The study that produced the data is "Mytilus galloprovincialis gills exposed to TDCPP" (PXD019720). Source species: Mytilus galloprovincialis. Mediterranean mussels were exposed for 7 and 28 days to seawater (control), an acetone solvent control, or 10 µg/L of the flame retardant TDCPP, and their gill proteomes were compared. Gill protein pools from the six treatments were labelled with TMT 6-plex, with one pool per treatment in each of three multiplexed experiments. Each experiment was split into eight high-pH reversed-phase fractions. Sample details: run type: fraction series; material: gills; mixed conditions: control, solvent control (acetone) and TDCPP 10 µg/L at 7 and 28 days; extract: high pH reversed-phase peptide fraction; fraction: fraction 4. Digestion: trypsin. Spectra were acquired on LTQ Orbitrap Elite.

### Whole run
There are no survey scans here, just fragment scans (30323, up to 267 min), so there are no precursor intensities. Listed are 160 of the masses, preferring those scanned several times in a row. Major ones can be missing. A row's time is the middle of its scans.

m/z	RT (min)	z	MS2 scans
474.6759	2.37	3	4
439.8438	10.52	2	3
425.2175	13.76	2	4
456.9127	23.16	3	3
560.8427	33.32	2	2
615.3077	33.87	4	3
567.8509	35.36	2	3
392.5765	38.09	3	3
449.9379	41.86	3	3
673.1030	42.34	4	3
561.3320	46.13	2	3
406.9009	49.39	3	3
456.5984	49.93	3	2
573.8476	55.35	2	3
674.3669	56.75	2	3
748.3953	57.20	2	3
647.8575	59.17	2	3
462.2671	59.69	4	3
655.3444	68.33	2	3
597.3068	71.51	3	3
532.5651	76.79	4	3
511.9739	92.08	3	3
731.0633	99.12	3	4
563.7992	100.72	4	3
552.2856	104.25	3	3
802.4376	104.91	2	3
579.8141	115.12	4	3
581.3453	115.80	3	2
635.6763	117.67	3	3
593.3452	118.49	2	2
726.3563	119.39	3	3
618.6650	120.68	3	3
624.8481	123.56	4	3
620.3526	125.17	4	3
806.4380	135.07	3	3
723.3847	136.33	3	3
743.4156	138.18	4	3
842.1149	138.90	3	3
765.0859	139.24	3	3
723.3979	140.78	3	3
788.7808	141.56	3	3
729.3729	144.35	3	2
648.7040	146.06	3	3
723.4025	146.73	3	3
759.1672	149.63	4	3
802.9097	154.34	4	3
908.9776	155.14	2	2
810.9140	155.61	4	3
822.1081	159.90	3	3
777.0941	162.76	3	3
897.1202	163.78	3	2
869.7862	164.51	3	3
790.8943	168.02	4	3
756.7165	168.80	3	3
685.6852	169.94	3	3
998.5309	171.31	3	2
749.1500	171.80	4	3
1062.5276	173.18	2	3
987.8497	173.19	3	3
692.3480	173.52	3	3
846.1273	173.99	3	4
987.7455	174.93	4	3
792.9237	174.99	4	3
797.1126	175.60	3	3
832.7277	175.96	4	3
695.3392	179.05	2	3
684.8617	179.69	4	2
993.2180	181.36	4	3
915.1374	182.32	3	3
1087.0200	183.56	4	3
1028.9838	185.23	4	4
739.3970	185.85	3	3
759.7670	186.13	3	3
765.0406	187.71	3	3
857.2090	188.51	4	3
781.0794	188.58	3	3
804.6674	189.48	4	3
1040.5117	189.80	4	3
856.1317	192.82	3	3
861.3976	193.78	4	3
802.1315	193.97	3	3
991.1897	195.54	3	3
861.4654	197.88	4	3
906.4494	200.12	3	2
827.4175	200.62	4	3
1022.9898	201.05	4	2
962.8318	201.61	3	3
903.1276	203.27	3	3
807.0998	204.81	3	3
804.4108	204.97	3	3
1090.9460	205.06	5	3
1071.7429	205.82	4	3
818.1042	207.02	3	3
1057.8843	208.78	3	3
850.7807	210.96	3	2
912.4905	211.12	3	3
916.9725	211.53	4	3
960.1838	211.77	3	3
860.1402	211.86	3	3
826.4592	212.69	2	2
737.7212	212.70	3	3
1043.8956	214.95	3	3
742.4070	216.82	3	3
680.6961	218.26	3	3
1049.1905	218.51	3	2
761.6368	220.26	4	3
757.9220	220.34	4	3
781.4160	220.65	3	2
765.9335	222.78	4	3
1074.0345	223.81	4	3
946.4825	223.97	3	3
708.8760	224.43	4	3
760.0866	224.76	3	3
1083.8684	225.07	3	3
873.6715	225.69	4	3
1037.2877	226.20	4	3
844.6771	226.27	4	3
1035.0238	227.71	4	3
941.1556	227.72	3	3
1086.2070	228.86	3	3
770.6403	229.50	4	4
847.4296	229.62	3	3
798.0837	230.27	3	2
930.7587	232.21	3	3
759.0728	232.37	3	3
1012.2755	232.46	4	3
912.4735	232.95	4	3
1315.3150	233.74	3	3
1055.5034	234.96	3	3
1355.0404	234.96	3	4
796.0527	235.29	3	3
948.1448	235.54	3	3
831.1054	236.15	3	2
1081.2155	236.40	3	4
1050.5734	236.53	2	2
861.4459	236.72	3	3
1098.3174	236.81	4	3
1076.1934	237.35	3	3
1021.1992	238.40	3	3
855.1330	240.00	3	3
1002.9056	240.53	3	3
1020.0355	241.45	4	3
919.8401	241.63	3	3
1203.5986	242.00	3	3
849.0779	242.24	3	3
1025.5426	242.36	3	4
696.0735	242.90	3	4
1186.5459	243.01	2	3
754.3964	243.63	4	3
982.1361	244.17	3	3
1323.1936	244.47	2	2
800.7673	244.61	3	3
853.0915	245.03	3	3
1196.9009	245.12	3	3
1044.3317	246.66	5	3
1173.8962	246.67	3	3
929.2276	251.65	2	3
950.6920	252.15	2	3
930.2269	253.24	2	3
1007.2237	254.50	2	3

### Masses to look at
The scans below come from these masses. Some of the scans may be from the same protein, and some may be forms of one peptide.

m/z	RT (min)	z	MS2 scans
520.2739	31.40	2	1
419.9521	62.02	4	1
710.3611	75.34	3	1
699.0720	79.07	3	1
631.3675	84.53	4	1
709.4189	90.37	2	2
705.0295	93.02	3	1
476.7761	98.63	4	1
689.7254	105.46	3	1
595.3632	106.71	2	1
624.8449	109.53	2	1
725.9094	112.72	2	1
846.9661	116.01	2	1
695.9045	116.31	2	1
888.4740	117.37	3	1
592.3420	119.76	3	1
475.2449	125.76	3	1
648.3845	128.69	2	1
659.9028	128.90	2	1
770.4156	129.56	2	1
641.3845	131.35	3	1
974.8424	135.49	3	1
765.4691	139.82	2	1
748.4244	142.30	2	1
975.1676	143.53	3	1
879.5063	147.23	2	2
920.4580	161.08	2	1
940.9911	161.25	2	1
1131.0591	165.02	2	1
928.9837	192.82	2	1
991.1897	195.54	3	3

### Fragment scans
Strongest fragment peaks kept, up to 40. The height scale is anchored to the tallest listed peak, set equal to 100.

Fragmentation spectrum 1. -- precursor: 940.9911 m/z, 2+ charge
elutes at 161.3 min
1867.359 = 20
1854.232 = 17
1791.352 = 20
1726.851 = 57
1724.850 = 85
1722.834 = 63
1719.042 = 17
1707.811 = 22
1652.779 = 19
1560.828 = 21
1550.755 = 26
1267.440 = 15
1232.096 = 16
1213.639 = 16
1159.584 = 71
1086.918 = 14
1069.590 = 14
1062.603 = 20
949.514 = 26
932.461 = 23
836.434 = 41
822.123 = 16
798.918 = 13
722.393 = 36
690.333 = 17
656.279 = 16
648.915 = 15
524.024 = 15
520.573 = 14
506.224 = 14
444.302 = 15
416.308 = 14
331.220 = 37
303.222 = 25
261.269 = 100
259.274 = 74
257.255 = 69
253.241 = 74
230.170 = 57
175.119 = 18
Fragment annotation: y9 = 1159.584, intact tag = 230.170, b5 = 836.434, b1 = 331.220, b4 = 722.393, b6 = 949.514, y12 = 1550.755, a1 = 303.222, y7 = 932.461, b7 = 1062.603, y1 = 175.119, y5 = 690.333, b2 = 444.302, int LYDN = 506.224, a2 = 416.308
Leading candidate: [TMT6plex]-TLYDNLLEQNLC[Carbamidomethyl]R 0.99
Protein: 26S proteasome regulatory subunit N6 (MGAL_10B067305, A0A8B6CCJ8)

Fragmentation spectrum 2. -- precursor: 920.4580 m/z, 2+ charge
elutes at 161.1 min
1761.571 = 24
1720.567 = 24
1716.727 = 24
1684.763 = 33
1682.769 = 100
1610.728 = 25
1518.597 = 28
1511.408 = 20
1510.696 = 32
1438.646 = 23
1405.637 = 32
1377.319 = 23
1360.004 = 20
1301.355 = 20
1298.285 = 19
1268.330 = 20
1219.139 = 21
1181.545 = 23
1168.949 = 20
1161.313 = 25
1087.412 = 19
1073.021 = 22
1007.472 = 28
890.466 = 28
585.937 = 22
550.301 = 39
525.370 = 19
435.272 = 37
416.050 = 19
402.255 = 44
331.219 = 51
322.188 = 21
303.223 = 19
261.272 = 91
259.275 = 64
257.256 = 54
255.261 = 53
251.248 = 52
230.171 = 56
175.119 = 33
Fragment annotation: intact tag = 230.171, b1 = 331.219, b2 = 402.255, y4 = 550.301, y3 = 435.272, y1 = 175.119, b12 = 1405.637, y9 = 1007.472, b7 = 890.466, y11 = 1181.545, y2 = 322.188, a1 = 303.223
Leading candidate: [TMT6plex]-TAWASSGLGDDDIFR 0.99
Protein: Uncharacterized protein (MGAL_10B058579, A0A8B6CFP2)

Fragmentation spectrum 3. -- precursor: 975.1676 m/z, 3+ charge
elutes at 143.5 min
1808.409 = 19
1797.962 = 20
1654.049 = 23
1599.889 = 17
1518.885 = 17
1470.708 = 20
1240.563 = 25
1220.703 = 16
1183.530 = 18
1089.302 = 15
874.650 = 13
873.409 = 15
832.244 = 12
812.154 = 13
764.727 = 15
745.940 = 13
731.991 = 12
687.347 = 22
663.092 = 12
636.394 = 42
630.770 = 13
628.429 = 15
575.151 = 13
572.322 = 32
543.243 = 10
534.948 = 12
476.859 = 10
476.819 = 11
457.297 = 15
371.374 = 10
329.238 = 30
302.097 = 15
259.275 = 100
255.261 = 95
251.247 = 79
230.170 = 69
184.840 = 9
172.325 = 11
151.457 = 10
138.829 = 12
Fragment annotation: intact tag = 230.170, y3 = 636.394, b3 = 572.322, b1 = 329.238, b9 = 1240.563, b4 = 687.347, b8 = 1183.530, b6 = 873.409, b2 = 457.297, int N[Deamidated]DA = 302.097
Leading candidate: [TMT6plex]-VQN[Deamidated]DADFYGPTFSEK[TMT6plex]EPYK[TMT6plex] 0.80 / another sequence or form 0.20
Protein: Uncharacterized protein (MGAL_10B084806, A0A8B6GU24), if the peptide is right

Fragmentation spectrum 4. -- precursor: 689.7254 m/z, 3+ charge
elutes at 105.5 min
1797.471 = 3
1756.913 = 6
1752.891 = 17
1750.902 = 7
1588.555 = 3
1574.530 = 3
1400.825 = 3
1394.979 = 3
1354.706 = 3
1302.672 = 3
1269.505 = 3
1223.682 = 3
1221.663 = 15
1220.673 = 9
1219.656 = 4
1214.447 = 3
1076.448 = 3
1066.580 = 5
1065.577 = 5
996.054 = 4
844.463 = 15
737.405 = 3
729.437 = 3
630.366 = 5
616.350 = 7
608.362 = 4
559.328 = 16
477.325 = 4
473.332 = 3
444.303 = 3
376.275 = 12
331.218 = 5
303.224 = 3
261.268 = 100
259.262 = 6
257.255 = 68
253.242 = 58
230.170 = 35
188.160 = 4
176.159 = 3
Fragment annotation: intact tag = 230.170, b3 = 559.328, b6 = 844.463, y1 = 376.275, b4 = 630.366, b1 = 331.218, y3 = 608.362, y2 = 477.325, a1 = 303.224, b5 = 729.437, b2 = 444.303, y4 = 737.405
Leading candidate: [TMT6plex]-TLDAVDK[TMT6plex]EEMTK[TMT6plex] 0.99
Protein: Receptor-interacting serine/threonine-protein kinase 5 (MGAL_10B022199, A0A8B6D3Z5)

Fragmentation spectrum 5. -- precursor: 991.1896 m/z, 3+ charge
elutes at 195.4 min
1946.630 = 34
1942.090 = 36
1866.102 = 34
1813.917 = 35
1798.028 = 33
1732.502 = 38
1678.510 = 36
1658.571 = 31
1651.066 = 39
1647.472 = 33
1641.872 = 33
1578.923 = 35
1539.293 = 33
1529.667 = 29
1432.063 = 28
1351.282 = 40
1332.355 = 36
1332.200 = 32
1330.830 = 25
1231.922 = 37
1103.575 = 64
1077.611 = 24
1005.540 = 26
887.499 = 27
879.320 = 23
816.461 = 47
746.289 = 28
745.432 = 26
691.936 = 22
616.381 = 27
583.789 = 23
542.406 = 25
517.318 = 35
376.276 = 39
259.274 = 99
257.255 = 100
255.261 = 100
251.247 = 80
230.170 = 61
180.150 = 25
Fragment annotation: b9 = 1103.575, intact tag = 230.170, b6 = 816.461, y1 = 376.276, b3 = 517.318, b4 = 616.381, b7 = 887.499, b5 = 745.432, y5 = 1077.611
Leading candidate: [TMT6plex]-SISVEAATDIFMGLDDNK[TMT6plex]DDK[TMT6plex] 0.90
Protein: Sulfhydryl light chain (MGAL_10B003648, A0A8B6FBT9)

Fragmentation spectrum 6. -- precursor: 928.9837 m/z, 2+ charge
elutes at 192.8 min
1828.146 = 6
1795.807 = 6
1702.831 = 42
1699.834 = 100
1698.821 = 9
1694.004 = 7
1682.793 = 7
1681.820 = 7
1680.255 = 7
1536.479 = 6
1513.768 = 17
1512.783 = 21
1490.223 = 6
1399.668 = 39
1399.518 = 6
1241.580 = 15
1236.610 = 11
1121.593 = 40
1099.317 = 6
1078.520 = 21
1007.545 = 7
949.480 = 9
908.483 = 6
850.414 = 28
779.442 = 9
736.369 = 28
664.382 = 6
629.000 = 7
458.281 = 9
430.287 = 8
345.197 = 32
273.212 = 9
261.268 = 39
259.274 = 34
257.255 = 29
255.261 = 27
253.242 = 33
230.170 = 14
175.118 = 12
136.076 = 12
Fragment annotation: y10 = 1121.593, y12 = 1399.668, b1 = 345.197, b4 = 736.369, b5 = 850.414, b7 = 1078.520, y13 = 1512.783, b8 = 1241.580, intact tag = 230.170, Imm-Y = 136.076, y1 = 175.118, y11 = 1236.610, b2 = 458.281, y7 = 779.442, b6 = 949.480, a2 = 430.287, y9 = 1007.545, y8 = 908.483
Leading candidate: [TMT6plex]-DIYDNVEYLASLGR 0.99
Protein: Flotillin (MGAL_10B055719, A0A8B6CV11)

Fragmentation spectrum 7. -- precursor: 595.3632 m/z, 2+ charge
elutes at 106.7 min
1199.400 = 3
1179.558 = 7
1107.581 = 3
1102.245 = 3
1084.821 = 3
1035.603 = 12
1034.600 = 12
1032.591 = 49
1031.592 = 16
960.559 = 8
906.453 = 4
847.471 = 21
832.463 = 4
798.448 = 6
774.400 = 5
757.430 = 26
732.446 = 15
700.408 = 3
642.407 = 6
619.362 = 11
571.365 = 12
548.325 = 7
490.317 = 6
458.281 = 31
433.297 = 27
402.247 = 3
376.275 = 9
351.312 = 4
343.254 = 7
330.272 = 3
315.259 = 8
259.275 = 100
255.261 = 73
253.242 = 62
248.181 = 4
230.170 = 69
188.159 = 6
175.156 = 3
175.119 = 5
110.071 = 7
Fragment annotation: intact tag = 230.170, b2 = 458.281, y2 = 433.297, b5 = 757.430, y6 = 847.471, y5 = 732.446, b3 = 571.365, y4 = 619.362, y1 = 376.275, a1 = 315.259, b1 = 343.254, y3 = 548.325, b4 = 642.407
Leading candidate: [TMT6plex]-IDIADGK[TMT6plex] 0.90
Protein: B box-type domain-containing protein (MGAL_10B057479, A0A8B6BX35)

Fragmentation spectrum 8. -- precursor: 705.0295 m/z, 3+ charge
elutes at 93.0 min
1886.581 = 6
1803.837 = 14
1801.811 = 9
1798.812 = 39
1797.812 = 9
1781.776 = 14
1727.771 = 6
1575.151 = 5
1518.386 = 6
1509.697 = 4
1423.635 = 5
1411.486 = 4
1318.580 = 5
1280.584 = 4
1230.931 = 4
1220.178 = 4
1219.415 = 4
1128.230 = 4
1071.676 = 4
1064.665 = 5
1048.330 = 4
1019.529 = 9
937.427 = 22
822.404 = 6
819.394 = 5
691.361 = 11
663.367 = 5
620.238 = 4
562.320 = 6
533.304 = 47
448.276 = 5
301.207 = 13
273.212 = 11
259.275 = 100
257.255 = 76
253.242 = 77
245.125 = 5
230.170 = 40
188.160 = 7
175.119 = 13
Fragment annotation: y5 = 533.304, intact tag = 230.170, b6 = 937.427, b1 = 301.207, y1 = 175.119, b4 = 691.361, a1 = 273.212, b3 = 562.320, b5 = 822.404, b2 = 448.276, y8 = 819.394, y2-NH3 = 245.125, a4 = 663.367
Leading candidate: [TMT6plex]-AFNEMDK[TMT6plex]NGDGTLSR 0.99
Protein: Sulfhydryl light chain (MGAL_10B003648, A0A8B6FBT9)

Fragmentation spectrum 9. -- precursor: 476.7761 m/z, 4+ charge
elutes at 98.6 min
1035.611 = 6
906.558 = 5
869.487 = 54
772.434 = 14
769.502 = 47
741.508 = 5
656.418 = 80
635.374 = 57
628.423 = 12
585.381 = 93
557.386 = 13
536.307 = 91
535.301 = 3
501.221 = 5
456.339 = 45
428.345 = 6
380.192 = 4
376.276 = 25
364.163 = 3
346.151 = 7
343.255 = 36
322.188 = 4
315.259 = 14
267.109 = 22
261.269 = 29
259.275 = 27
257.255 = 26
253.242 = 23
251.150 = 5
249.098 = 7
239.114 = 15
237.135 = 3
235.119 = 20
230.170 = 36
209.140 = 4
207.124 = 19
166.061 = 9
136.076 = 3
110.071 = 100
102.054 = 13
Fragment annotation: Imm-H = 110.071, b3 = 585.381, y2 = 536.307, b4 = 656.418, y3 = 635.374, y5 = 869.487, b5 = 769.502, b2 = 456.339, intact tag = 230.170, b1 = 343.255, y1 = 376.276, int HE = 267.109, int PH = 235.119, int PH-CO = 207.124, int HE-CO = 239.114, y4 = 772.434, a1 = 315.259, a3 = 557.386, Imm-E = 102.054, a4 = 628.423, int HE-H2O = 249.098, int HEP-H2O = 346.151, b7 = 1035.611, a2 = 428.345, a5 = 741.508, int IH = 251.150, b6 = 906.558, int HEPH = 501.221, int HV-CO = 209.140, int AIH = 322.188, int IHE = 380.192, int HEP = 364.163, int HV = 237.135
Leading candidate: [TMT6plex]-LIEAIHEPHVC[Carbamidomethyl]K[TMT6plex] 0.99
Protein: CCHC-type domain-containing protein (MGAL_10B061343, A0A8B6F950)

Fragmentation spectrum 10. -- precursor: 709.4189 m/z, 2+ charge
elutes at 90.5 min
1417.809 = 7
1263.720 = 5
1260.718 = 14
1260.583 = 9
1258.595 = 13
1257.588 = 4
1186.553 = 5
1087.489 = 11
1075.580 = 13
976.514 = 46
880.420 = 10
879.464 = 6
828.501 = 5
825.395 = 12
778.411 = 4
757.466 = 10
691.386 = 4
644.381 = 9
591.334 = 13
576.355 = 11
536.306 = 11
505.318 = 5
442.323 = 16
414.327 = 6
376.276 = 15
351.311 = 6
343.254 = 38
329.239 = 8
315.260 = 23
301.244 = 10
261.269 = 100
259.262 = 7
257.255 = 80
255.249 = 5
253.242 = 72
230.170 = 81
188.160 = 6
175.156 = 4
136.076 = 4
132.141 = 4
Fragment annotation: intact tag = 230.170, y7 = 976.514, b1 = 343.254, a1 = 315.260, b2 = 442.323, y1 = 376.276, y8 = 1075.580, y3 = 576.355, y6 = 879.464, a2 = 414.327, y2 = 505.318, y4 = 691.386, y5 = 778.411
Leading candidate: [TMT6plex]-IVPTSDAEK[TMT6plex] 0.99
Protein: CAP-Gly domain-containing protein (MGAL_10B088758, A0A8B6E8G8)
Apparently also in the isolation window: [TMT6plex]-VFDSSDC[Carbamidomethyl]K[TMT6plex]/2 at m/z 708.37, with y2 = 536.306, b3 = 591.334, y5 = 825.395, b6 = 880.420, y7 = 1087.489

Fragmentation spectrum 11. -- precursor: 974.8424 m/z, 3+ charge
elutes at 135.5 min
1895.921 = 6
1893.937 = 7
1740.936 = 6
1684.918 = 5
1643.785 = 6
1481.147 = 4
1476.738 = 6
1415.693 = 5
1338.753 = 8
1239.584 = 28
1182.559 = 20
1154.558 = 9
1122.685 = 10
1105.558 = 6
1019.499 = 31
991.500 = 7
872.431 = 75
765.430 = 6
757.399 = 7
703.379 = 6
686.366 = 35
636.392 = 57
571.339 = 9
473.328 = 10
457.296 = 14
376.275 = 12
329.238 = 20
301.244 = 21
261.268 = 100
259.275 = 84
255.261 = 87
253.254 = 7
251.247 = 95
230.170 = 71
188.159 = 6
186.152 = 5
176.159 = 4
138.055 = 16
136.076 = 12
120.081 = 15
Fragment annotation: b6 = 872.431, intact tag = 230.170, y3 = 636.392, b4 = 686.366, b7 = 1019.499, b9 = 1239.584, a1 = 301.244, b8 = 1182.559, b1 = 329.238, Imm-F = 120.081, b2 = 457.296, y1 = 376.275, Imm-Y = 136.076, y5 = 1122.685, b3 = 571.339, a8 = 1154.558, y7 = 1338.753, a7 = 991.500, b5 = 757.399, y11 = 1740.936, int SEK[TMT6plex]E = 703.379, y4 = 765.430
Leading candidate: [TMT6plex]-VQNDADFYGPTFSEK[TMT6plex]EPYK[TMT6plex] 0.99
Protein: Uncharacterized protein (MGAL_10B084806, A0A8B6GU24)

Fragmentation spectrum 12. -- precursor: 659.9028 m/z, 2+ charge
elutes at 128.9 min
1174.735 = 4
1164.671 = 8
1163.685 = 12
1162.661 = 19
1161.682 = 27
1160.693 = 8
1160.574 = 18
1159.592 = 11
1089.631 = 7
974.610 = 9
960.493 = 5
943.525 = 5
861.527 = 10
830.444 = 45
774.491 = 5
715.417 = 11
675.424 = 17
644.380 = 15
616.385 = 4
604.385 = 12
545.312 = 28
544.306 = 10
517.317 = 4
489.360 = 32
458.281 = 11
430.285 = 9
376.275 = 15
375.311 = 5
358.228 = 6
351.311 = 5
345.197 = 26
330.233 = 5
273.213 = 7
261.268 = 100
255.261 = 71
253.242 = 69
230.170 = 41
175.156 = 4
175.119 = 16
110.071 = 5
Fragment annotation: b6 = 830.444, intact tag = 230.170, y2 = 489.360, b3 = 545.312, b1 = 345.197, y4 = 675.424, y1 = 376.275, b4 = 644.380, y3 = 604.385, b5 = 715.417, b2 = 458.281, y6 = 861.527, a2 = 430.285, y7 = 974.610, b7 = 943.525, y5 = 774.491, a4 = 616.385, a3 = 517.317
Leading candidate: [TMT6plex]-DLSVADLK[TMT6plex] 0.99
Protein: Tubulin-folding cofactor B (MGAL_10B078236, A0A8B6E569)

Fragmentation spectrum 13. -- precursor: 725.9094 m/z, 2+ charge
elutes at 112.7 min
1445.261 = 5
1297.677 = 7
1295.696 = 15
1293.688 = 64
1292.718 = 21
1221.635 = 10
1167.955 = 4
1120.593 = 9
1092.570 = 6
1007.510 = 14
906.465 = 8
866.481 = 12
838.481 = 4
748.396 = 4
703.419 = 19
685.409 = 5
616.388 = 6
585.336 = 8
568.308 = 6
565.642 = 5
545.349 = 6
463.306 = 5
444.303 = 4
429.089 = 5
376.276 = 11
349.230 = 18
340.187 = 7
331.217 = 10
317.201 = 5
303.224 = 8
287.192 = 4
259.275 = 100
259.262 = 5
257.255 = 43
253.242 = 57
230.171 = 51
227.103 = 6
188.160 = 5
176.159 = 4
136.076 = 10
Fragment annotation: intact tag = 230.171, b5 = 703.419, y9 = 1007.510, b6 = 866.481, b1 = 331.217, Imm-Y = 136.076, y10 = 1120.593, a1 = 303.224, y8 = 906.465, y5 = 585.336, int PEL = 340.187, y5-NH3 = 568.308, b3 = 545.349, b4 = 616.388, b8 = 1092.570, b5-H2O = 685.409, a6 = 838.481, b2 = 444.303, y6 = 748.396
Leading candidate: [TMT6plex]-TLTASYPELAR 0.99
Protein: CAP-Gly domain-containing protein (MGAL_10B088758, A0A8B6E8G8)

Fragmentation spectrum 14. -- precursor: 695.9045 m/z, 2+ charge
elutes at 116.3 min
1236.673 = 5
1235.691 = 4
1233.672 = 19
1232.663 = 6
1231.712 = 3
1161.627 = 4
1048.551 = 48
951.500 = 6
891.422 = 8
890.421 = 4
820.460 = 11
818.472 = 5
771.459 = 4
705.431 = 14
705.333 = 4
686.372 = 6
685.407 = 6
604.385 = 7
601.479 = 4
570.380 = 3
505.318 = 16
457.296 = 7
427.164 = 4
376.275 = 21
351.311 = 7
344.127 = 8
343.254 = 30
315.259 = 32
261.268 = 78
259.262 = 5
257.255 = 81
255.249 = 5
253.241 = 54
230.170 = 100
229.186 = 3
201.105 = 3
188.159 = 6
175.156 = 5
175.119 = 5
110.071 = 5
Fragment annotation: intact tag = 230.170, y7 = 1048.551, a1 = 315.259, b1 = 343.254, y1 = 376.275, y2 = 505.318, y4 = 705.431, y5 = 820.460, int PMD = 344.127, y3 = 604.385, y6 = 951.500, b4 = 686.372
Leading candidate: [TMT6plex]-LPMDTVEK[TMT6plex] 0.99
Protein: 26S proteasome regulatory subunit N6 (MGAL_10B067305, A0A8B6CCJ8)

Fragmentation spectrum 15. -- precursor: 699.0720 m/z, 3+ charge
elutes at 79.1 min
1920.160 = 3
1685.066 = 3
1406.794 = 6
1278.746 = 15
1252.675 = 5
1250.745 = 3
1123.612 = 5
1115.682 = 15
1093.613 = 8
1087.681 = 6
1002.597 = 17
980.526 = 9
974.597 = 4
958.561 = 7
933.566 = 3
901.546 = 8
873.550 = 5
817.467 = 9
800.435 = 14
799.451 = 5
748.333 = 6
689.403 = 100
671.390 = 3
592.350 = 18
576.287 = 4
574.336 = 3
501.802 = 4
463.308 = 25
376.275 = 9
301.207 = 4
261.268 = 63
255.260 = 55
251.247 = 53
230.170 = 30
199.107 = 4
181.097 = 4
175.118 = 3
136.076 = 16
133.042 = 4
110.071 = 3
Fragment annotation: y4 = 689.403, intact tag = 230.170, y2 = 463.308, y3 = 592.350, b5 = 1002.597, Imm-Y = 136.076, b6 = 1115.682, b7 = 1278.746, y5-NH3 = 800.435, y1 = 376.275, y6 = 980.526, y5 = 817.467, b4 = 901.546, y7 = 1093.613, a6 = 1087.681, b8 = 1406.794, a4 = 873.550, y5-H2O = 799.451, b1 = 301.207, b5++ = 501.802, a5 = 974.597, a7 = 1250.745, y4-H2O = 671.390, y3-H2O = 574.336
Leading candidate: [TMT6plex]-AK[TMT6plex]NETLYQPESK[TMT6plex] 0.99
Protein: Uncharacterized protein (MGAL_10B084806, A0A8B6GU24)

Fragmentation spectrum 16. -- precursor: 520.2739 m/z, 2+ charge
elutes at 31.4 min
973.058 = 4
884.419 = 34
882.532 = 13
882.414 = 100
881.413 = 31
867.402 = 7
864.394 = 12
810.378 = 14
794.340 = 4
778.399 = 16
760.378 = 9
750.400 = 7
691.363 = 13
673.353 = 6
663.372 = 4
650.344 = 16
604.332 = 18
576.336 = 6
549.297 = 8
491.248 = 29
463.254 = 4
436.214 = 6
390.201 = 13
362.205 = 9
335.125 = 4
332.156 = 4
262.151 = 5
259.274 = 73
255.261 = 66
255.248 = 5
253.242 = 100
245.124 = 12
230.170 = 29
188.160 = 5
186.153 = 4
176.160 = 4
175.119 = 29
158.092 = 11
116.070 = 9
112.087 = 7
Fragment annotation: intact tag = 230.170, y1 = 175.119, b2 = 491.248, b3 = 604.332, y6 = 650.344, b5 = 778.399, b4 = 691.363, b1 = 390.201, y2-NH3 = 245.124, y1-NH3 = 158.092, a1 = 362.205, b5-H2O = 760.378, y5 = 549.297, a5 = 750.400, Imm-R-NH3 = 112.087, y4 = 436.214, b4-H2O = 673.353, a3 = 576.336, y2 = 262.151, y3-NH3 = 332.156, a2 = 463.254, a4 = 663.372
Leading candidate: [TMT6plex]-C[Carbamidomethyl]TLSSSR 0.99
Protein: Uncharacterized protein (MGAL_10B084806, A0A8B6GU24)

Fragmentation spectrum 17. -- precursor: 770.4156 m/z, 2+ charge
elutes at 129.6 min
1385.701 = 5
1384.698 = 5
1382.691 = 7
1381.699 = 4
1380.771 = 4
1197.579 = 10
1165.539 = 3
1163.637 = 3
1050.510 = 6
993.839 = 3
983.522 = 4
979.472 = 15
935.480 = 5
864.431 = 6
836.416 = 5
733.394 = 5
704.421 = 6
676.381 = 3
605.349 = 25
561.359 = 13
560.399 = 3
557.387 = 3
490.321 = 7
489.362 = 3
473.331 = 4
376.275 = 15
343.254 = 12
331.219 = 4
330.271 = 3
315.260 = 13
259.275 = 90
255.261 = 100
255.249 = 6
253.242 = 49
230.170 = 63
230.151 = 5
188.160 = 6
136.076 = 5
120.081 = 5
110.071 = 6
Fragment annotation: intact tag = 230.170, b3 = 605.349, y1 = 376.275, b6 = 979.472, a1 = 315.260, y3 = 561.359, b1 = 343.254, y8 = 1197.579, b2 = 490.321, b7 = 1050.510, b4 = 704.421, y6 = 935.480, Imm-F = 120.081, y5 = 836.416, y4 = 676.381
Leading candidate: [TMT6plex]-IFDVC[Carbamidomethyl]DANK[TMT6plex] 0.99
Protein: Sulfhydryl light chain (MGAL_10B003648, A0A8B6FBT9)

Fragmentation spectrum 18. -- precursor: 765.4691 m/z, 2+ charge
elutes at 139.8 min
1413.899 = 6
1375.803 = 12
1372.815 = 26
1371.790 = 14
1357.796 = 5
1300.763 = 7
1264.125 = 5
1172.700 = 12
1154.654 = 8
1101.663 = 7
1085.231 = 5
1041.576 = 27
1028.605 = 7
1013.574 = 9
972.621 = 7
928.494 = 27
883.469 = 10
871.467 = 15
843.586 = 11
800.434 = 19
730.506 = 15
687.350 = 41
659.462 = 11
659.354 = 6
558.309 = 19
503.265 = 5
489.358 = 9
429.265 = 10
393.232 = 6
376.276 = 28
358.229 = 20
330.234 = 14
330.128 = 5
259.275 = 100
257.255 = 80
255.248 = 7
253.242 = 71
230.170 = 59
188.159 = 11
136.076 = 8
Fragment annotation: intact tag = 230.170, b4 = 687.350, y1 = 376.276, b8 = 1041.576, b7 = 928.494, b1 = 358.229, b5 = 800.434, b3 = 558.309, y5 = 730.506, b6 = 871.467, a1 = 330.234, y9 = 1172.700, y6 = 843.586, y4 = 659.462, b2 = 429.265, a8 = 1013.574, y2 = 489.358, b9 = 1154.654, y7 = 972.621, y8 = 1101.663, a4 = 659.354, int AEE = 330.128
Leading candidate: [TMT6plex]-QAEELAGLIK[TMT6plex] 0.99
Protein: 26S proteasome regulatory subunit N6 (MGAL_10B067305, A0A8B6CCJ8)

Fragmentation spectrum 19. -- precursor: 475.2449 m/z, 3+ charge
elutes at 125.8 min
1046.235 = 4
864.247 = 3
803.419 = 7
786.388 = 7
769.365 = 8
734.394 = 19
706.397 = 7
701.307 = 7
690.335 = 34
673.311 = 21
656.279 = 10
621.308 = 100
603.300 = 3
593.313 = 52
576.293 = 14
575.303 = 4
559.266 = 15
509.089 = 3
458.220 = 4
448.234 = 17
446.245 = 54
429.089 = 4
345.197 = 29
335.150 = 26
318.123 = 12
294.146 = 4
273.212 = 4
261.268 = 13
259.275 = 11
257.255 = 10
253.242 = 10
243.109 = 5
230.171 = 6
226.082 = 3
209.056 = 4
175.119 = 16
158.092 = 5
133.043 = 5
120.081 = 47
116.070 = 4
Fragment annotation: b3 = 621.308, a2 = 446.245, a3 = 593.313, Imm-F = 120.081, y5 = 690.335, b1 = 345.197, y2 = 335.150, y5-NH3 = 673.311, b4 = 734.394, y3 = 448.234, y1 = 175.119, y4-NH3 = 559.266, y4 = 576.293, y2-NH3 = 318.123, y6-NH3 = 786.388, a4 = 706.397, y6 = 803.419, intact tag = 230.171, int NQ = 243.109, y1-NH3 = 158.092, Imm-C(cam) = 133.043, b3-H2O = 603.300
Leading candidate: [TMT6plex]-DEFLNQLC[Carbamidomethyl]R 0.99
Protein: Sulfhydryl light chain (MGAL_10B003648, A0A8B6FBT9)

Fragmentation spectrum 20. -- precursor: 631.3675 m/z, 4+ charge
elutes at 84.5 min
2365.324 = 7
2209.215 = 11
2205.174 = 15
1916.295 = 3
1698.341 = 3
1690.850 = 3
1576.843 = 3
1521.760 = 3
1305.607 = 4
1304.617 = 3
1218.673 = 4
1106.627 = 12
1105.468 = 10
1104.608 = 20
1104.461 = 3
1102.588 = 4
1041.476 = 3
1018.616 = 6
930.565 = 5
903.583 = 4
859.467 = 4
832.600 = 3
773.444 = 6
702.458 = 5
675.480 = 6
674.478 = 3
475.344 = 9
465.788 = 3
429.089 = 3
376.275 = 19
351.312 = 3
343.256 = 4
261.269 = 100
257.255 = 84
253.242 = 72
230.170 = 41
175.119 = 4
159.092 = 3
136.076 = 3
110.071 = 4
Fragment annotation: intact tag = 230.170, y1 = 376.275, y2 = 475.344, b4 = 930.565, b2 = 702.458, b7 = 1218.673, b4++ = 465.788, b11 = 1690.850, y3 = 832.600
Leading candidate: [TMT6plex]-K[TMT6plex]DIDSNSEDEVK[TMT6plex]VK[TMT6plex] 0.90
Protein: 26S proteasome regulatory subunit N6 (MGAL_10B067305, A0A8B6CCJ8)

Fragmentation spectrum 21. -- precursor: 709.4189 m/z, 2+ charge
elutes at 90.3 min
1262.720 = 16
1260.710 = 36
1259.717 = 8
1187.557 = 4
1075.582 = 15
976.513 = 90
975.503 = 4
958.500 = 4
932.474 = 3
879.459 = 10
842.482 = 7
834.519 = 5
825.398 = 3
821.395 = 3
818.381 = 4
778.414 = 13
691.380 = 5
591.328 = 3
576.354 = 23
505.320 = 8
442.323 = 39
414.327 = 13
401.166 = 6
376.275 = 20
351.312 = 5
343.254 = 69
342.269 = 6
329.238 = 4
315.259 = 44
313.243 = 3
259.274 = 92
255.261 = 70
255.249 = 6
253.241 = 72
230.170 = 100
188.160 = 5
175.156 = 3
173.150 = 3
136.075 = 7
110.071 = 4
Same precursor as scan 10 and at about the same time. Recurring here: scan 10's y1, y2, y3, y4, y5, y6, y7 and y8.
Fragment annotation: intact tag = 230.170, y7 = 976.513, b1 = 343.254, a1 = 315.259, b2 = 442.323, y3 = 576.354, y1 = 376.275, y8 = 1075.582, y5 = 778.414, a2 = 414.327, y6 = 879.459, y2 = 505.320, b6 = 842.482, int PTSD = 401.166, y4 = 691.380, y7-H2O = 958.500
Leading candidate: [TMT6plex]-IVPTSDAEK[TMT6plex] 0.99
Protein: CAP-Gly domain-containing protein (MGAL_10B088758, A0A8B6E8G8)

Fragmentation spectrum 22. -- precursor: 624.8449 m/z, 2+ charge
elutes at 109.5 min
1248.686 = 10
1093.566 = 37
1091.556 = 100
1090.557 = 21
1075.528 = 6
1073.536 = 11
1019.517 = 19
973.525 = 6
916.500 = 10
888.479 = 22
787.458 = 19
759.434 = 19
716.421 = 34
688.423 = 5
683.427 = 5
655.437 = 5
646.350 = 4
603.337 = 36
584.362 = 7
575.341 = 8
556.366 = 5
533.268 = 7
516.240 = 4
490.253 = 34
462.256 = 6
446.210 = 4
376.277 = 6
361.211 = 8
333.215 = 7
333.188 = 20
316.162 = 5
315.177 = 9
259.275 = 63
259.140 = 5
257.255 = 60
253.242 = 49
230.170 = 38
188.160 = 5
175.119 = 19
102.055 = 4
Fragment annotation: intact tag = 230.170, b3 = 603.337, b4 = 716.421, b2 = 490.253, y8 = 888.479, y3 = 333.188, b5 = 787.458, y7 = 759.434, y1 = 175.119, b6 = 916.500, precursor = 1248.686, y3-H2O = 315.177, a3 = 575.341, b1 = 361.211, y5 = 533.268, a1 = 333.215, b7 = 973.525, a2 = 462.256, y2-NH3 = 259.140, y3-NH3 = 316.162, a4 = 688.423, Imm-E = 102.055, y5-NH3 = 516.240, y6 = 646.350
Leading candidate: [TMT6plex]-MELIAEGTR 0.99
Protein: Flotillin (MGAL_10B055719, A0A8B6CV11)

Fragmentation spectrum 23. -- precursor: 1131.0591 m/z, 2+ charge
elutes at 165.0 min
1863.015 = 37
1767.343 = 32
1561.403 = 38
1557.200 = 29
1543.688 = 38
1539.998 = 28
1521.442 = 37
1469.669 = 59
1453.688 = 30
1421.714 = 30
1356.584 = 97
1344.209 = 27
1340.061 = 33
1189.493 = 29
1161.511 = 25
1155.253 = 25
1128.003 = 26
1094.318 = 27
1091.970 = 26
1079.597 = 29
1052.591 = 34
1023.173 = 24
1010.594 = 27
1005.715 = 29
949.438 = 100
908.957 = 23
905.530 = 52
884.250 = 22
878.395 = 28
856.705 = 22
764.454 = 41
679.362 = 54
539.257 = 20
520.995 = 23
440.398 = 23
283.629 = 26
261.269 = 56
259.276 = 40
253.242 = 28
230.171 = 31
Fragment annotation: y9 = 949.438, y12 = 1356.584, y13 = 1469.669, b4 = 679.362, b6 = 905.530, b7 = 1052.591, intact tag = 230.171, y5 = 539.257
Leading candidate: [TMT6plex]-ATYNIIFMEPSPEGGSYR 0.90
Protein: Fascin (MGAL_10B027908, A0A8B6FU64)

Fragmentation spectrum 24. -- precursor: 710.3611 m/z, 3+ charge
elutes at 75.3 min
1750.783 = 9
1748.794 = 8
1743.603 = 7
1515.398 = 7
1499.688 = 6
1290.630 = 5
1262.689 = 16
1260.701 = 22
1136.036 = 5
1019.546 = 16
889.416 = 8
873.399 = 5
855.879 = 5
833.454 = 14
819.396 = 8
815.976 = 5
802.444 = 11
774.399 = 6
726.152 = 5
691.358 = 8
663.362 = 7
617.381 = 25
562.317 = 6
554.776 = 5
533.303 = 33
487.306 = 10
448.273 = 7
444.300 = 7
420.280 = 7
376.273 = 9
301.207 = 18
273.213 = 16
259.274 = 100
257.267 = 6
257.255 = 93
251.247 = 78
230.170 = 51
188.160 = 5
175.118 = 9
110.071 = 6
Compared with scan 8, this peptide measures about 15.99 Da heavier. The peaks in common include that scan's b1, b2, b3, b4, y1, y5 and y8.
Fragment annotation: intact tag = 230.170, y5 = 533.303, b1 = 301.207, a1 = 273.213, y1 = 175.118, y8 = 819.396, b4 = 691.358, b2 = 448.273, a4 = 663.362, a2 = 420.280, b5-CH4SO = 774.399, b3 = 562.317
Leading candidate: [TMT6plex]-AFNEM[Oxidation]DK[TMT6plex]NGDGTLSR 0.99
Protein: Sulfhydryl light chain (MGAL_10B003648, A0A8B6FBT9)
Apparently also in the isolation window: [TMT6plex]-AVSVSEPGSK[TMT6plex]/2 at m/z 709.92, with y1 = 376.273, b3 = 487.306, y4 = 617.381, b6 = 802.444, y6 = 833.454

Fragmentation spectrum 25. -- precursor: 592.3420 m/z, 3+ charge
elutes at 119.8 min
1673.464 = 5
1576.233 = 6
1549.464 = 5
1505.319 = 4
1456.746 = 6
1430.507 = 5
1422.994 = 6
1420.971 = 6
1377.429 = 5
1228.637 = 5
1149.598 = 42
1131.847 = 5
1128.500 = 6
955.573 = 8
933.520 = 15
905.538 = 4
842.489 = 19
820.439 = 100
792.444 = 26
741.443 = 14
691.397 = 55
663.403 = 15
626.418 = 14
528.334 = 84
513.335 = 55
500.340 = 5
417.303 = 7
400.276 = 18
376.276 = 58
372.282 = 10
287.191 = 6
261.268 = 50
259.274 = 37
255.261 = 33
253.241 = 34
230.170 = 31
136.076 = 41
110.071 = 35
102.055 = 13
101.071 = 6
Fragment annotation: b5 = 820.439, b3 = 528.334, y1 = 376.276, y2 = 513.335, b4 = 691.397, b8 = 1149.598, Imm-Y = 136.076, Imm-H = 110.071, intact tag = 230.170, a5 = 792.444, y5 = 842.489, b2 = 400.276, a4 = 663.403, b6 = 933.520, y4 = 741.443, y3 = 626.418, Imm-E = 102.055, a2 = 372.282, y6 = 955.573, b1 = 287.191, Imm-Q = 101.071, a3 = 500.340
Leading candidate: [TMT6plex]-GLQYEITDLHK[TMT6plex] 0.99
Protein: Receptor-interacting serine/threonine-protein kinase 5 (MGAL_10B022199, A0A8B6D3Z5)

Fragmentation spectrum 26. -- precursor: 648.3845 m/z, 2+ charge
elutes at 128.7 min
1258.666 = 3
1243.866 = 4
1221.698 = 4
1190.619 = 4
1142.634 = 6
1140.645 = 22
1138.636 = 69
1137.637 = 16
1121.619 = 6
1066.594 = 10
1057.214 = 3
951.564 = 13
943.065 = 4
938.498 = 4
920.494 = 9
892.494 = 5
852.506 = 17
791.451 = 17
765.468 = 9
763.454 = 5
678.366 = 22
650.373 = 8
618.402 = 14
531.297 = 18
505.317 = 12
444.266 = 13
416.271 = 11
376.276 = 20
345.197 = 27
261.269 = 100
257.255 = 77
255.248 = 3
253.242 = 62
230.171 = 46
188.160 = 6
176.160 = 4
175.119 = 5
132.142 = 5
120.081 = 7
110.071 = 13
Fragment annotation: intact tag = 230.171, b1 = 345.197, b4 = 678.366, y1 = 376.276, b3 = 531.297, b5 = 791.451, y5 = 852.506, y3 = 618.402, b2 = 444.266, y6 = 951.564, y2 = 505.317, a2 = 416.271, b6 = 920.494, y4 = 765.468, a4 = 650.373, Imm-F = 120.081, a5 = 763.454, a6 = 892.494
Leading candidate: [TMT6plex]-DVSFLEK[TMT6plex] 0.99
Protein: a variant or close relative of Flotillin (MGAL_10B055719, A0A8B6CV11)

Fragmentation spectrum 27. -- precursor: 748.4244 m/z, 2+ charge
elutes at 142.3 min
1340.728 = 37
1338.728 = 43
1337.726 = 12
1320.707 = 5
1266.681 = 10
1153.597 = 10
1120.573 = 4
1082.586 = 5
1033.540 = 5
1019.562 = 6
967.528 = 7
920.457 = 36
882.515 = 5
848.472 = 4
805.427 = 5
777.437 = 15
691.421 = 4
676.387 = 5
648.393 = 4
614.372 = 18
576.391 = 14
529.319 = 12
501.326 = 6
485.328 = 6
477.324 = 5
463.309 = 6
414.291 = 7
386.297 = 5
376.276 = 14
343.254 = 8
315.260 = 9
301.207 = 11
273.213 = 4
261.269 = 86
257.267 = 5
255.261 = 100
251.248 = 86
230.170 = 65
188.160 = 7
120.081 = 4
Fragment annotation: intact tag = 230.170, b6 = 920.457, a5 = 777.437, y1 = 376.276, y3 = 576.391, b3 = 529.319, y8 = 1153.597, a1 = 315.260, b1 = 343.254, y6 = 967.528, y2 = 463.309, a3 = 501.326, b7 = 1033.540, b4 = 676.387, b5 = 805.427, a4 = 648.393, y4 = 691.421, b8 = 1120.573, Imm-F = 120.081
Leading candidate: [TMT6plex]-LGEFEDLSK[TMT6plex] 0.99
Protein: Tubulin-folding cofactor B (MGAL_10B078236, A0A8B6E569)

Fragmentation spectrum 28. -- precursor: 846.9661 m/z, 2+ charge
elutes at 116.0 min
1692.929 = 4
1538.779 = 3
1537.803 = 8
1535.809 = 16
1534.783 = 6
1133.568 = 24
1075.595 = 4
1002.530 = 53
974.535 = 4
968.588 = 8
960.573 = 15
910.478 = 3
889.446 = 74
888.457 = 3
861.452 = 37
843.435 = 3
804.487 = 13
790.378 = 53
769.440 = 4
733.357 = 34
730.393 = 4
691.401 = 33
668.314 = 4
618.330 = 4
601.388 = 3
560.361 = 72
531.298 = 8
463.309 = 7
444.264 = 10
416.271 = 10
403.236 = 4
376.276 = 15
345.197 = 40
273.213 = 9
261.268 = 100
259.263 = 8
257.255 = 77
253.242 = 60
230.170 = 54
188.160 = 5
Fragment annotation: b7 = 889.446, y3 = 560.361, intact tag = 230.170, b8 = 1002.530, b6 = 790.378, b1 = 345.197, a7 = 861.452, b5 = 733.357, y4 = 691.401, b9 = 1133.568, y7 = 960.573, y1 = 376.276, y5 = 804.487, a2 = 416.271, b2 = 444.264, b3 = 531.298, y2 = 463.309, a8 = 974.535, precursor = 1692.929, y8 = 1075.595, b4 = 618.330
Leading candidate: [TMT6plex]-DVSSDGVIMPSK[TMT6plex] 0.99
Protein: CCHC-type domain-containing protein (MGAL_10B061343, A0A8B6F950)

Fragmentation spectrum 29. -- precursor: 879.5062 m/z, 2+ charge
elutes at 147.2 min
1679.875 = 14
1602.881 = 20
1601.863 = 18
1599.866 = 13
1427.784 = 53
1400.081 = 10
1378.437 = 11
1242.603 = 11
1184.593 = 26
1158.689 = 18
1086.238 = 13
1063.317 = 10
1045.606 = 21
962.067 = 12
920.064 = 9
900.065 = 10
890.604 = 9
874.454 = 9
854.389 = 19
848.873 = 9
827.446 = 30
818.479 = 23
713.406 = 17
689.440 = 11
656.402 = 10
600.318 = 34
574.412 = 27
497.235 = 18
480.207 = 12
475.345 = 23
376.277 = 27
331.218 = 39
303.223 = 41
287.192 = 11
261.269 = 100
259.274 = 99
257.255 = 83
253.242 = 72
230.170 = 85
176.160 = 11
Fragment annotation: intact tag = 230.170, y11 = 1427.784, a1 = 303.223, b1 = 331.218, b4 = 600.318, b6 = 827.446, y1 = 376.277, y3 = 574.412, b9 = 1184.593, y2 = 475.345, y5 = 818.479, y7 = 1045.606, y8 = 1158.689, int PGDIN = 497.235, b5 = 713.406, y4 = 689.440
Leading candidate: [TMT6plex]-TPGDINIEDVVK[TMT6plex] 0.99
Protein: CAP-Gly domain-containing protein (MGAL_10B088758, A0A8B6E8G8)

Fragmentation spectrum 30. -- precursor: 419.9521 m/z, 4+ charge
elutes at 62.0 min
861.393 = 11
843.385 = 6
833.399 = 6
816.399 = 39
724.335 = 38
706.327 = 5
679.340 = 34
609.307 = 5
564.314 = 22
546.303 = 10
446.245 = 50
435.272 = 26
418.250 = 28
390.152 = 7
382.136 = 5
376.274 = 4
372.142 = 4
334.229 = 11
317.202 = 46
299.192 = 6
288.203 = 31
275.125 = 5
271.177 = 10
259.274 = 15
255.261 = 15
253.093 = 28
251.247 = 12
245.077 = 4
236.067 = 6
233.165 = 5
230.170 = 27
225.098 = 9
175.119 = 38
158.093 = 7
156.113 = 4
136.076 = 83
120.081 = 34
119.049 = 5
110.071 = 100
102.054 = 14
Fragment annotation: Imm-H = 110.071, Imm-Y = 136.076, b2 = 446.245, b1 = 317.202, y6 = 816.399, y1 = 175.119, b4 = 724.335, Imm-F = 120.081, y5 = 679.340, y2 = 288.203, int DH = 253.093, a2 = 418.250, intact tag = 230.170, y3 = 435.272, y4 = 564.314, Imm-E = 102.054, b5 = 861.393, y4-H2O = 546.303, y2-NH3 = 271.177, int DH-CO = 225.098, y1-NH3 = 158.093, int DHH = 390.152, b5-H2O = 843.385, a5 = 833.399, b3 = 609.307, int HDE = 382.136, int HH = 275.125, b4-H2O = 706.327, int DE = 245.077
Leading candidate: [TMT6plex]-SEYDHHDEFLR 0.99
Protein: Uncharacterized protein (MGAL_10B084806, A0A8B6GU24)

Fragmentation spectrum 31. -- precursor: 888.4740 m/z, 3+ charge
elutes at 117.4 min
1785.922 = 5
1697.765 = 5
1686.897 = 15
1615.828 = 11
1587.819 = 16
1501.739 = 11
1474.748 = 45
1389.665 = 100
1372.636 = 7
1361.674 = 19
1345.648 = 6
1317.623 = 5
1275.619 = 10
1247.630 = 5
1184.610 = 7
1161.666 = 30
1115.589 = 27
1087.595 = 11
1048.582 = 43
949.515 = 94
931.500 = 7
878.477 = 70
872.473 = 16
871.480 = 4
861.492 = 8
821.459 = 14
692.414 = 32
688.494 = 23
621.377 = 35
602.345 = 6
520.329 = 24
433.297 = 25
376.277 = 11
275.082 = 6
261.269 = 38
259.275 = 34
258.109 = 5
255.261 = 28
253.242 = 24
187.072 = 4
Fragment annotation: b10 = 1389.665, y8 = 949.515, y7 = 878.477, y9 = 1048.582, y4 = 621.377, y5 = 692.414, y10 = 1161.666, b8 = 1115.589, y2 = 433.297, y3 = 520.329, a10 = 1361.674, b6-NH3 = 872.473, y6 = 821.459, b12 = 1615.828, y1 = 376.277, a8 = 1087.595, b9 = 1275.619, y8-H2O = 931.500, b10-NH3 = 1372.636, b3 = 602.345, int C[Carbamidomethyl]N = 275.082, b14 = 1785.922, a9 = 1247.630, int AGE = 258.109, b6-H2O = 871.480, int GE = 187.072
Leading candidate: [TMT6plex]-RSELSSPEC[Carbamidomethyl]NILVAGEATSGK[TMT6plex] 0.99
Protein: Receptor-interacting serine/threonine-protein kinase 5 (MGAL_10B022199, A0A8B6D3Z5)

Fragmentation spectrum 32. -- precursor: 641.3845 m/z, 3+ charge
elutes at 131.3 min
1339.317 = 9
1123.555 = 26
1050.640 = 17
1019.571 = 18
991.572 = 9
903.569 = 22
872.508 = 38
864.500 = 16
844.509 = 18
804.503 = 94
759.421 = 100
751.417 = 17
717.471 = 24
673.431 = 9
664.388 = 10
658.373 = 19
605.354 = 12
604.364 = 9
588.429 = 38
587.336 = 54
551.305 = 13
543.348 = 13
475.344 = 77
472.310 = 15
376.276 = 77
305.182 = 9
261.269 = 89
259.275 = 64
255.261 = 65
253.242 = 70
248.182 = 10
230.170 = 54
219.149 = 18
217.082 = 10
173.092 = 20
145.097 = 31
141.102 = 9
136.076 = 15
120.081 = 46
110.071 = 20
Fragment annotation: b5 = 759.421, y5 = 804.503, y1 = 376.276, y2 = 475.344, intact tag = 230.170, int NK[TMT6plex]D = 587.336, Imm-F = 120.081, y3 = 588.429, b6 = 872.508, a2 = 145.097, y4 = 717.471, y6 = 903.569, b2 = 173.092, int ANK[TMT6plex]D = 658.373, a6 = 844.509, b7 = 1019.571, y7 = 1050.640, int NK[TMT6plex] = 472.310, int ANK[TMT6plex] = 543.348, int SE = 217.082, a7 = 991.572
Leading candidate: TANK[TMT6plex]DIFVSELVK[TMT6plex] 0.99
Protein: Receptor-interacting serine/threonine-protein kinase 5 (MGAL_10B022199, A0A8B6D3Z5)

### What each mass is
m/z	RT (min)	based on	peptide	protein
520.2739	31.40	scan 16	[TMT6plex]-C[Carbamidomethyl]TLSSSR	Uncharacterized protein (A0A8B6GU24)
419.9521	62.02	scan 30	[TMT6plex]-SEYDHHDEFLR	Uncharacterized protein (A0A8B6GU24)
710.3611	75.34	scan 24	[TMT6plex]-AFNEM[Oxidation]DK[TMT6plex]NGDGTLSR	Sulfhydryl light chain (A0A8B6FBT9)
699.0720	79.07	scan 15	[TMT6plex]-AK[TMT6plex]NETLYQPESK[TMT6plex]	Uncharacterized protein (A0A8B6GU24)
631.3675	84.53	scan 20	[TMT6plex]-K[TMT6plex]DIDSNSEDEVK[TMT6plex]VK[TMT6plex]	26S proteasome regulatory subunit N6 (A0A8B6CCJ8)
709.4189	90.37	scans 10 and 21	[TMT6plex]-IVPTSDAEK[TMT6plex]	CAP-Gly domain-containing protein (A0A8B6E8G8)
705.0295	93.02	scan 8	[TMT6plex]-AFNEMDK[TMT6plex]NGDGTLSR	Sulfhydryl light chain (A0A8B6FBT9)
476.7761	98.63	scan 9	[TMT6plex]-LIEAIHEPHVC[Carbamidomethyl]K[TMT6plex]	CCHC-type domain-containing protein (A0A8B6F950)
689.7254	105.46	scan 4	[TMT6plex]-TLDAVDK[TMT6plex]EEMTK[TMT6plex]	Receptor-interacting serine/threonine-protein kinase 5 (A0A8B6D3Z5)
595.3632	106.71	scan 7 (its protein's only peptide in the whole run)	[TMT6plex]-IDIADGK[TMT6plex]	B box-type domain-containing protein (A0A8B6BX35) (rests on one peptide)
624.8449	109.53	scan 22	[TMT6plex]-MELIAEGTR	Flotillin (A0A8B6CV11)
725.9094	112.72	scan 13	[TMT6plex]-TLTASYPELAR	CAP-Gly domain-containing protein (A0A8B6E8G8)
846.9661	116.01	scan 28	[TMT6plex]-DVSSDGVIMPSK[TMT6plex]	CCHC-type domain-containing protein (A0A8B6F950)
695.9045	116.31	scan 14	[TMT6plex]-LPMDTVEK[TMT6plex]	26S proteasome regulatory subunit N6 (A0A8B6CCJ8)
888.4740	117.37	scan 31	[TMT6plex]-RSELSSPEC[Carbamidomethyl]NILVAGEATSGK[TMT6plex]	Receptor-interacting serine/threonine-protein kinase 5 (A0A8B6D3Z5)
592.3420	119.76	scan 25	[TMT6plex]-GLQYEITDLHK[TMT6plex]	Receptor-interacting serine/threonine-protein kinase 5 (A0A8B6D3Z5)
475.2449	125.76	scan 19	[TMT6plex]-DEFLNQLC[Carbamidomethyl]R	Sulfhydryl light chain (A0A8B6FBT9)
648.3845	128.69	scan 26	[TMT6plex]-DVSFLEK[TMT6plex]	a variant or close relative of Flotillin (A0A8B6CV11)
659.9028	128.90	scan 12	[TMT6plex]-DLSVADLK[TMT6plex]	Tubulin-folding cofactor B (A0A8B6E569)
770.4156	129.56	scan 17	[TMT6plex]-IFDVC[Carbamidomethyl]DANK[TMT6plex]	Sulfhydryl light chain (A0A8B6FBT9)
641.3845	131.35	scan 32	TANK[TMT6plex]DIFVSELVK[TMT6plex]	Receptor-interacting serine/threonine-protein kinase 5 (A0A8B6D3Z5)
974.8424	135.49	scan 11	[TMT6plex]-VQNDADFYGPTFSEK[TMT6plex]EPYK[TMT6plex]	Uncharacterized protein (A0A8B6GU24)
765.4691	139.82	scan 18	[TMT6plex]-QAEELAGLIK[TMT6plex]	26S proteasome regulatory subunit N6 (A0A8B6CCJ8)
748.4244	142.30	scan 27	[TMT6plex]-LGEFEDLSK[TMT6plex]	Tubulin-folding cofactor B (A0A8B6E569)
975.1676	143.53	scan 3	[TMT6plex]-VQN[Deamidated]DADFYGPTFSEK[TMT6plex]EPYK[TMT6plex] (uncertain)	Uncharacterized protein (A0A8B6GU24), if the peptide is right
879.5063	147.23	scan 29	[TMT6plex]-TPGDINIEDVVK[TMT6plex]	CAP-Gly domain-containing protein (A0A8B6E8G8)
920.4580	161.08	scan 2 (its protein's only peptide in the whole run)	[TMT6plex]-TAWASSGLGDDDIFR	Uncharacterized protein (A0A8B6CFP2) (rests on one peptide)
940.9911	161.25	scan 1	[TMT6plex]-TLYDNLLEQNLC[Carbamidomethyl]R	26S proteasome regulatory subunit N6 (A0A8B6CCJ8)
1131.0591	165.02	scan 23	[TMT6plex]-ATYNIIFMEPSPEGGSYR	Fascin (A0A8B6FU64)
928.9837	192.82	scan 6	[TMT6plex]-DIYDNVEYLASLGR	Flotillin (A0A8B6CV11)
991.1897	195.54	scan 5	[TMT6plex]-SISVEAATDIFMGLDDNK[TMT6plex]DDK[TMT6plex]	Sulfhydryl light chain (A0A8B6FBT9)

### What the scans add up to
- Scans 1, 14, 18 and 20: 4 peptides of 26S proteasome regulatory subunit N6 (MGAL_10B067305, A0A8B6CCJ8). These scans cover residues 29-42, 58-67, 321-333 and 352-359 of its 418 residues.
- Scans 4, 25, 31 and 32: 4 peptides of Receptor-interacting serine/threonine-protein kinase 5 (MGAL_10B022199, A0A8B6D3Z5). These scans cover residues 35-47, 118-138, 396-407 and 433-443 of its 965 residues.
- Scans 5, 8, 17, 19 and 24: 4 peptides of Sulfhydryl light chain (MGAL_10B003648, A0A8B6FBT9). These scans cover residues 11-19, 39-59, 63-71 and 82-96 of its 137 residues.
- Scans 6, 22 and 26: 3 peptides of Flotillin (MGAL_10B055719, A0A8B6CV11) or of its close relatives.
- Scans 9 and 28: 2 peptides of CCHC-type domain-containing protein (MGAL_10B061343, A0A8B6F950). These scans cover residues 24-35 and 83-94 of its 544 residues.
- Scans 10, 13, 21 and 29: 3 peptides of CAP-Gly domain-containing protein (MGAL_10B088758, A0A8B6E8G8). These scans cover residues 1308-1327 and 1608-1619 of its 1690 residues.
- Scans 11, 15, 16 and 30: 4 peptides of Uncharacterized protein (MGAL_10B084806, A0A8B6GU24). These scans cover residues 17-35, 54-60 and 81-103 of its 170 residues. Scan 3 may belong here too.
- Scans 12 and 27: 2 peptides of Tubulin-folding cofactor B (MGAL_10B078236, A0A8B6E569). These scans cover residues 32-39 and 95-103 of its 238 residues.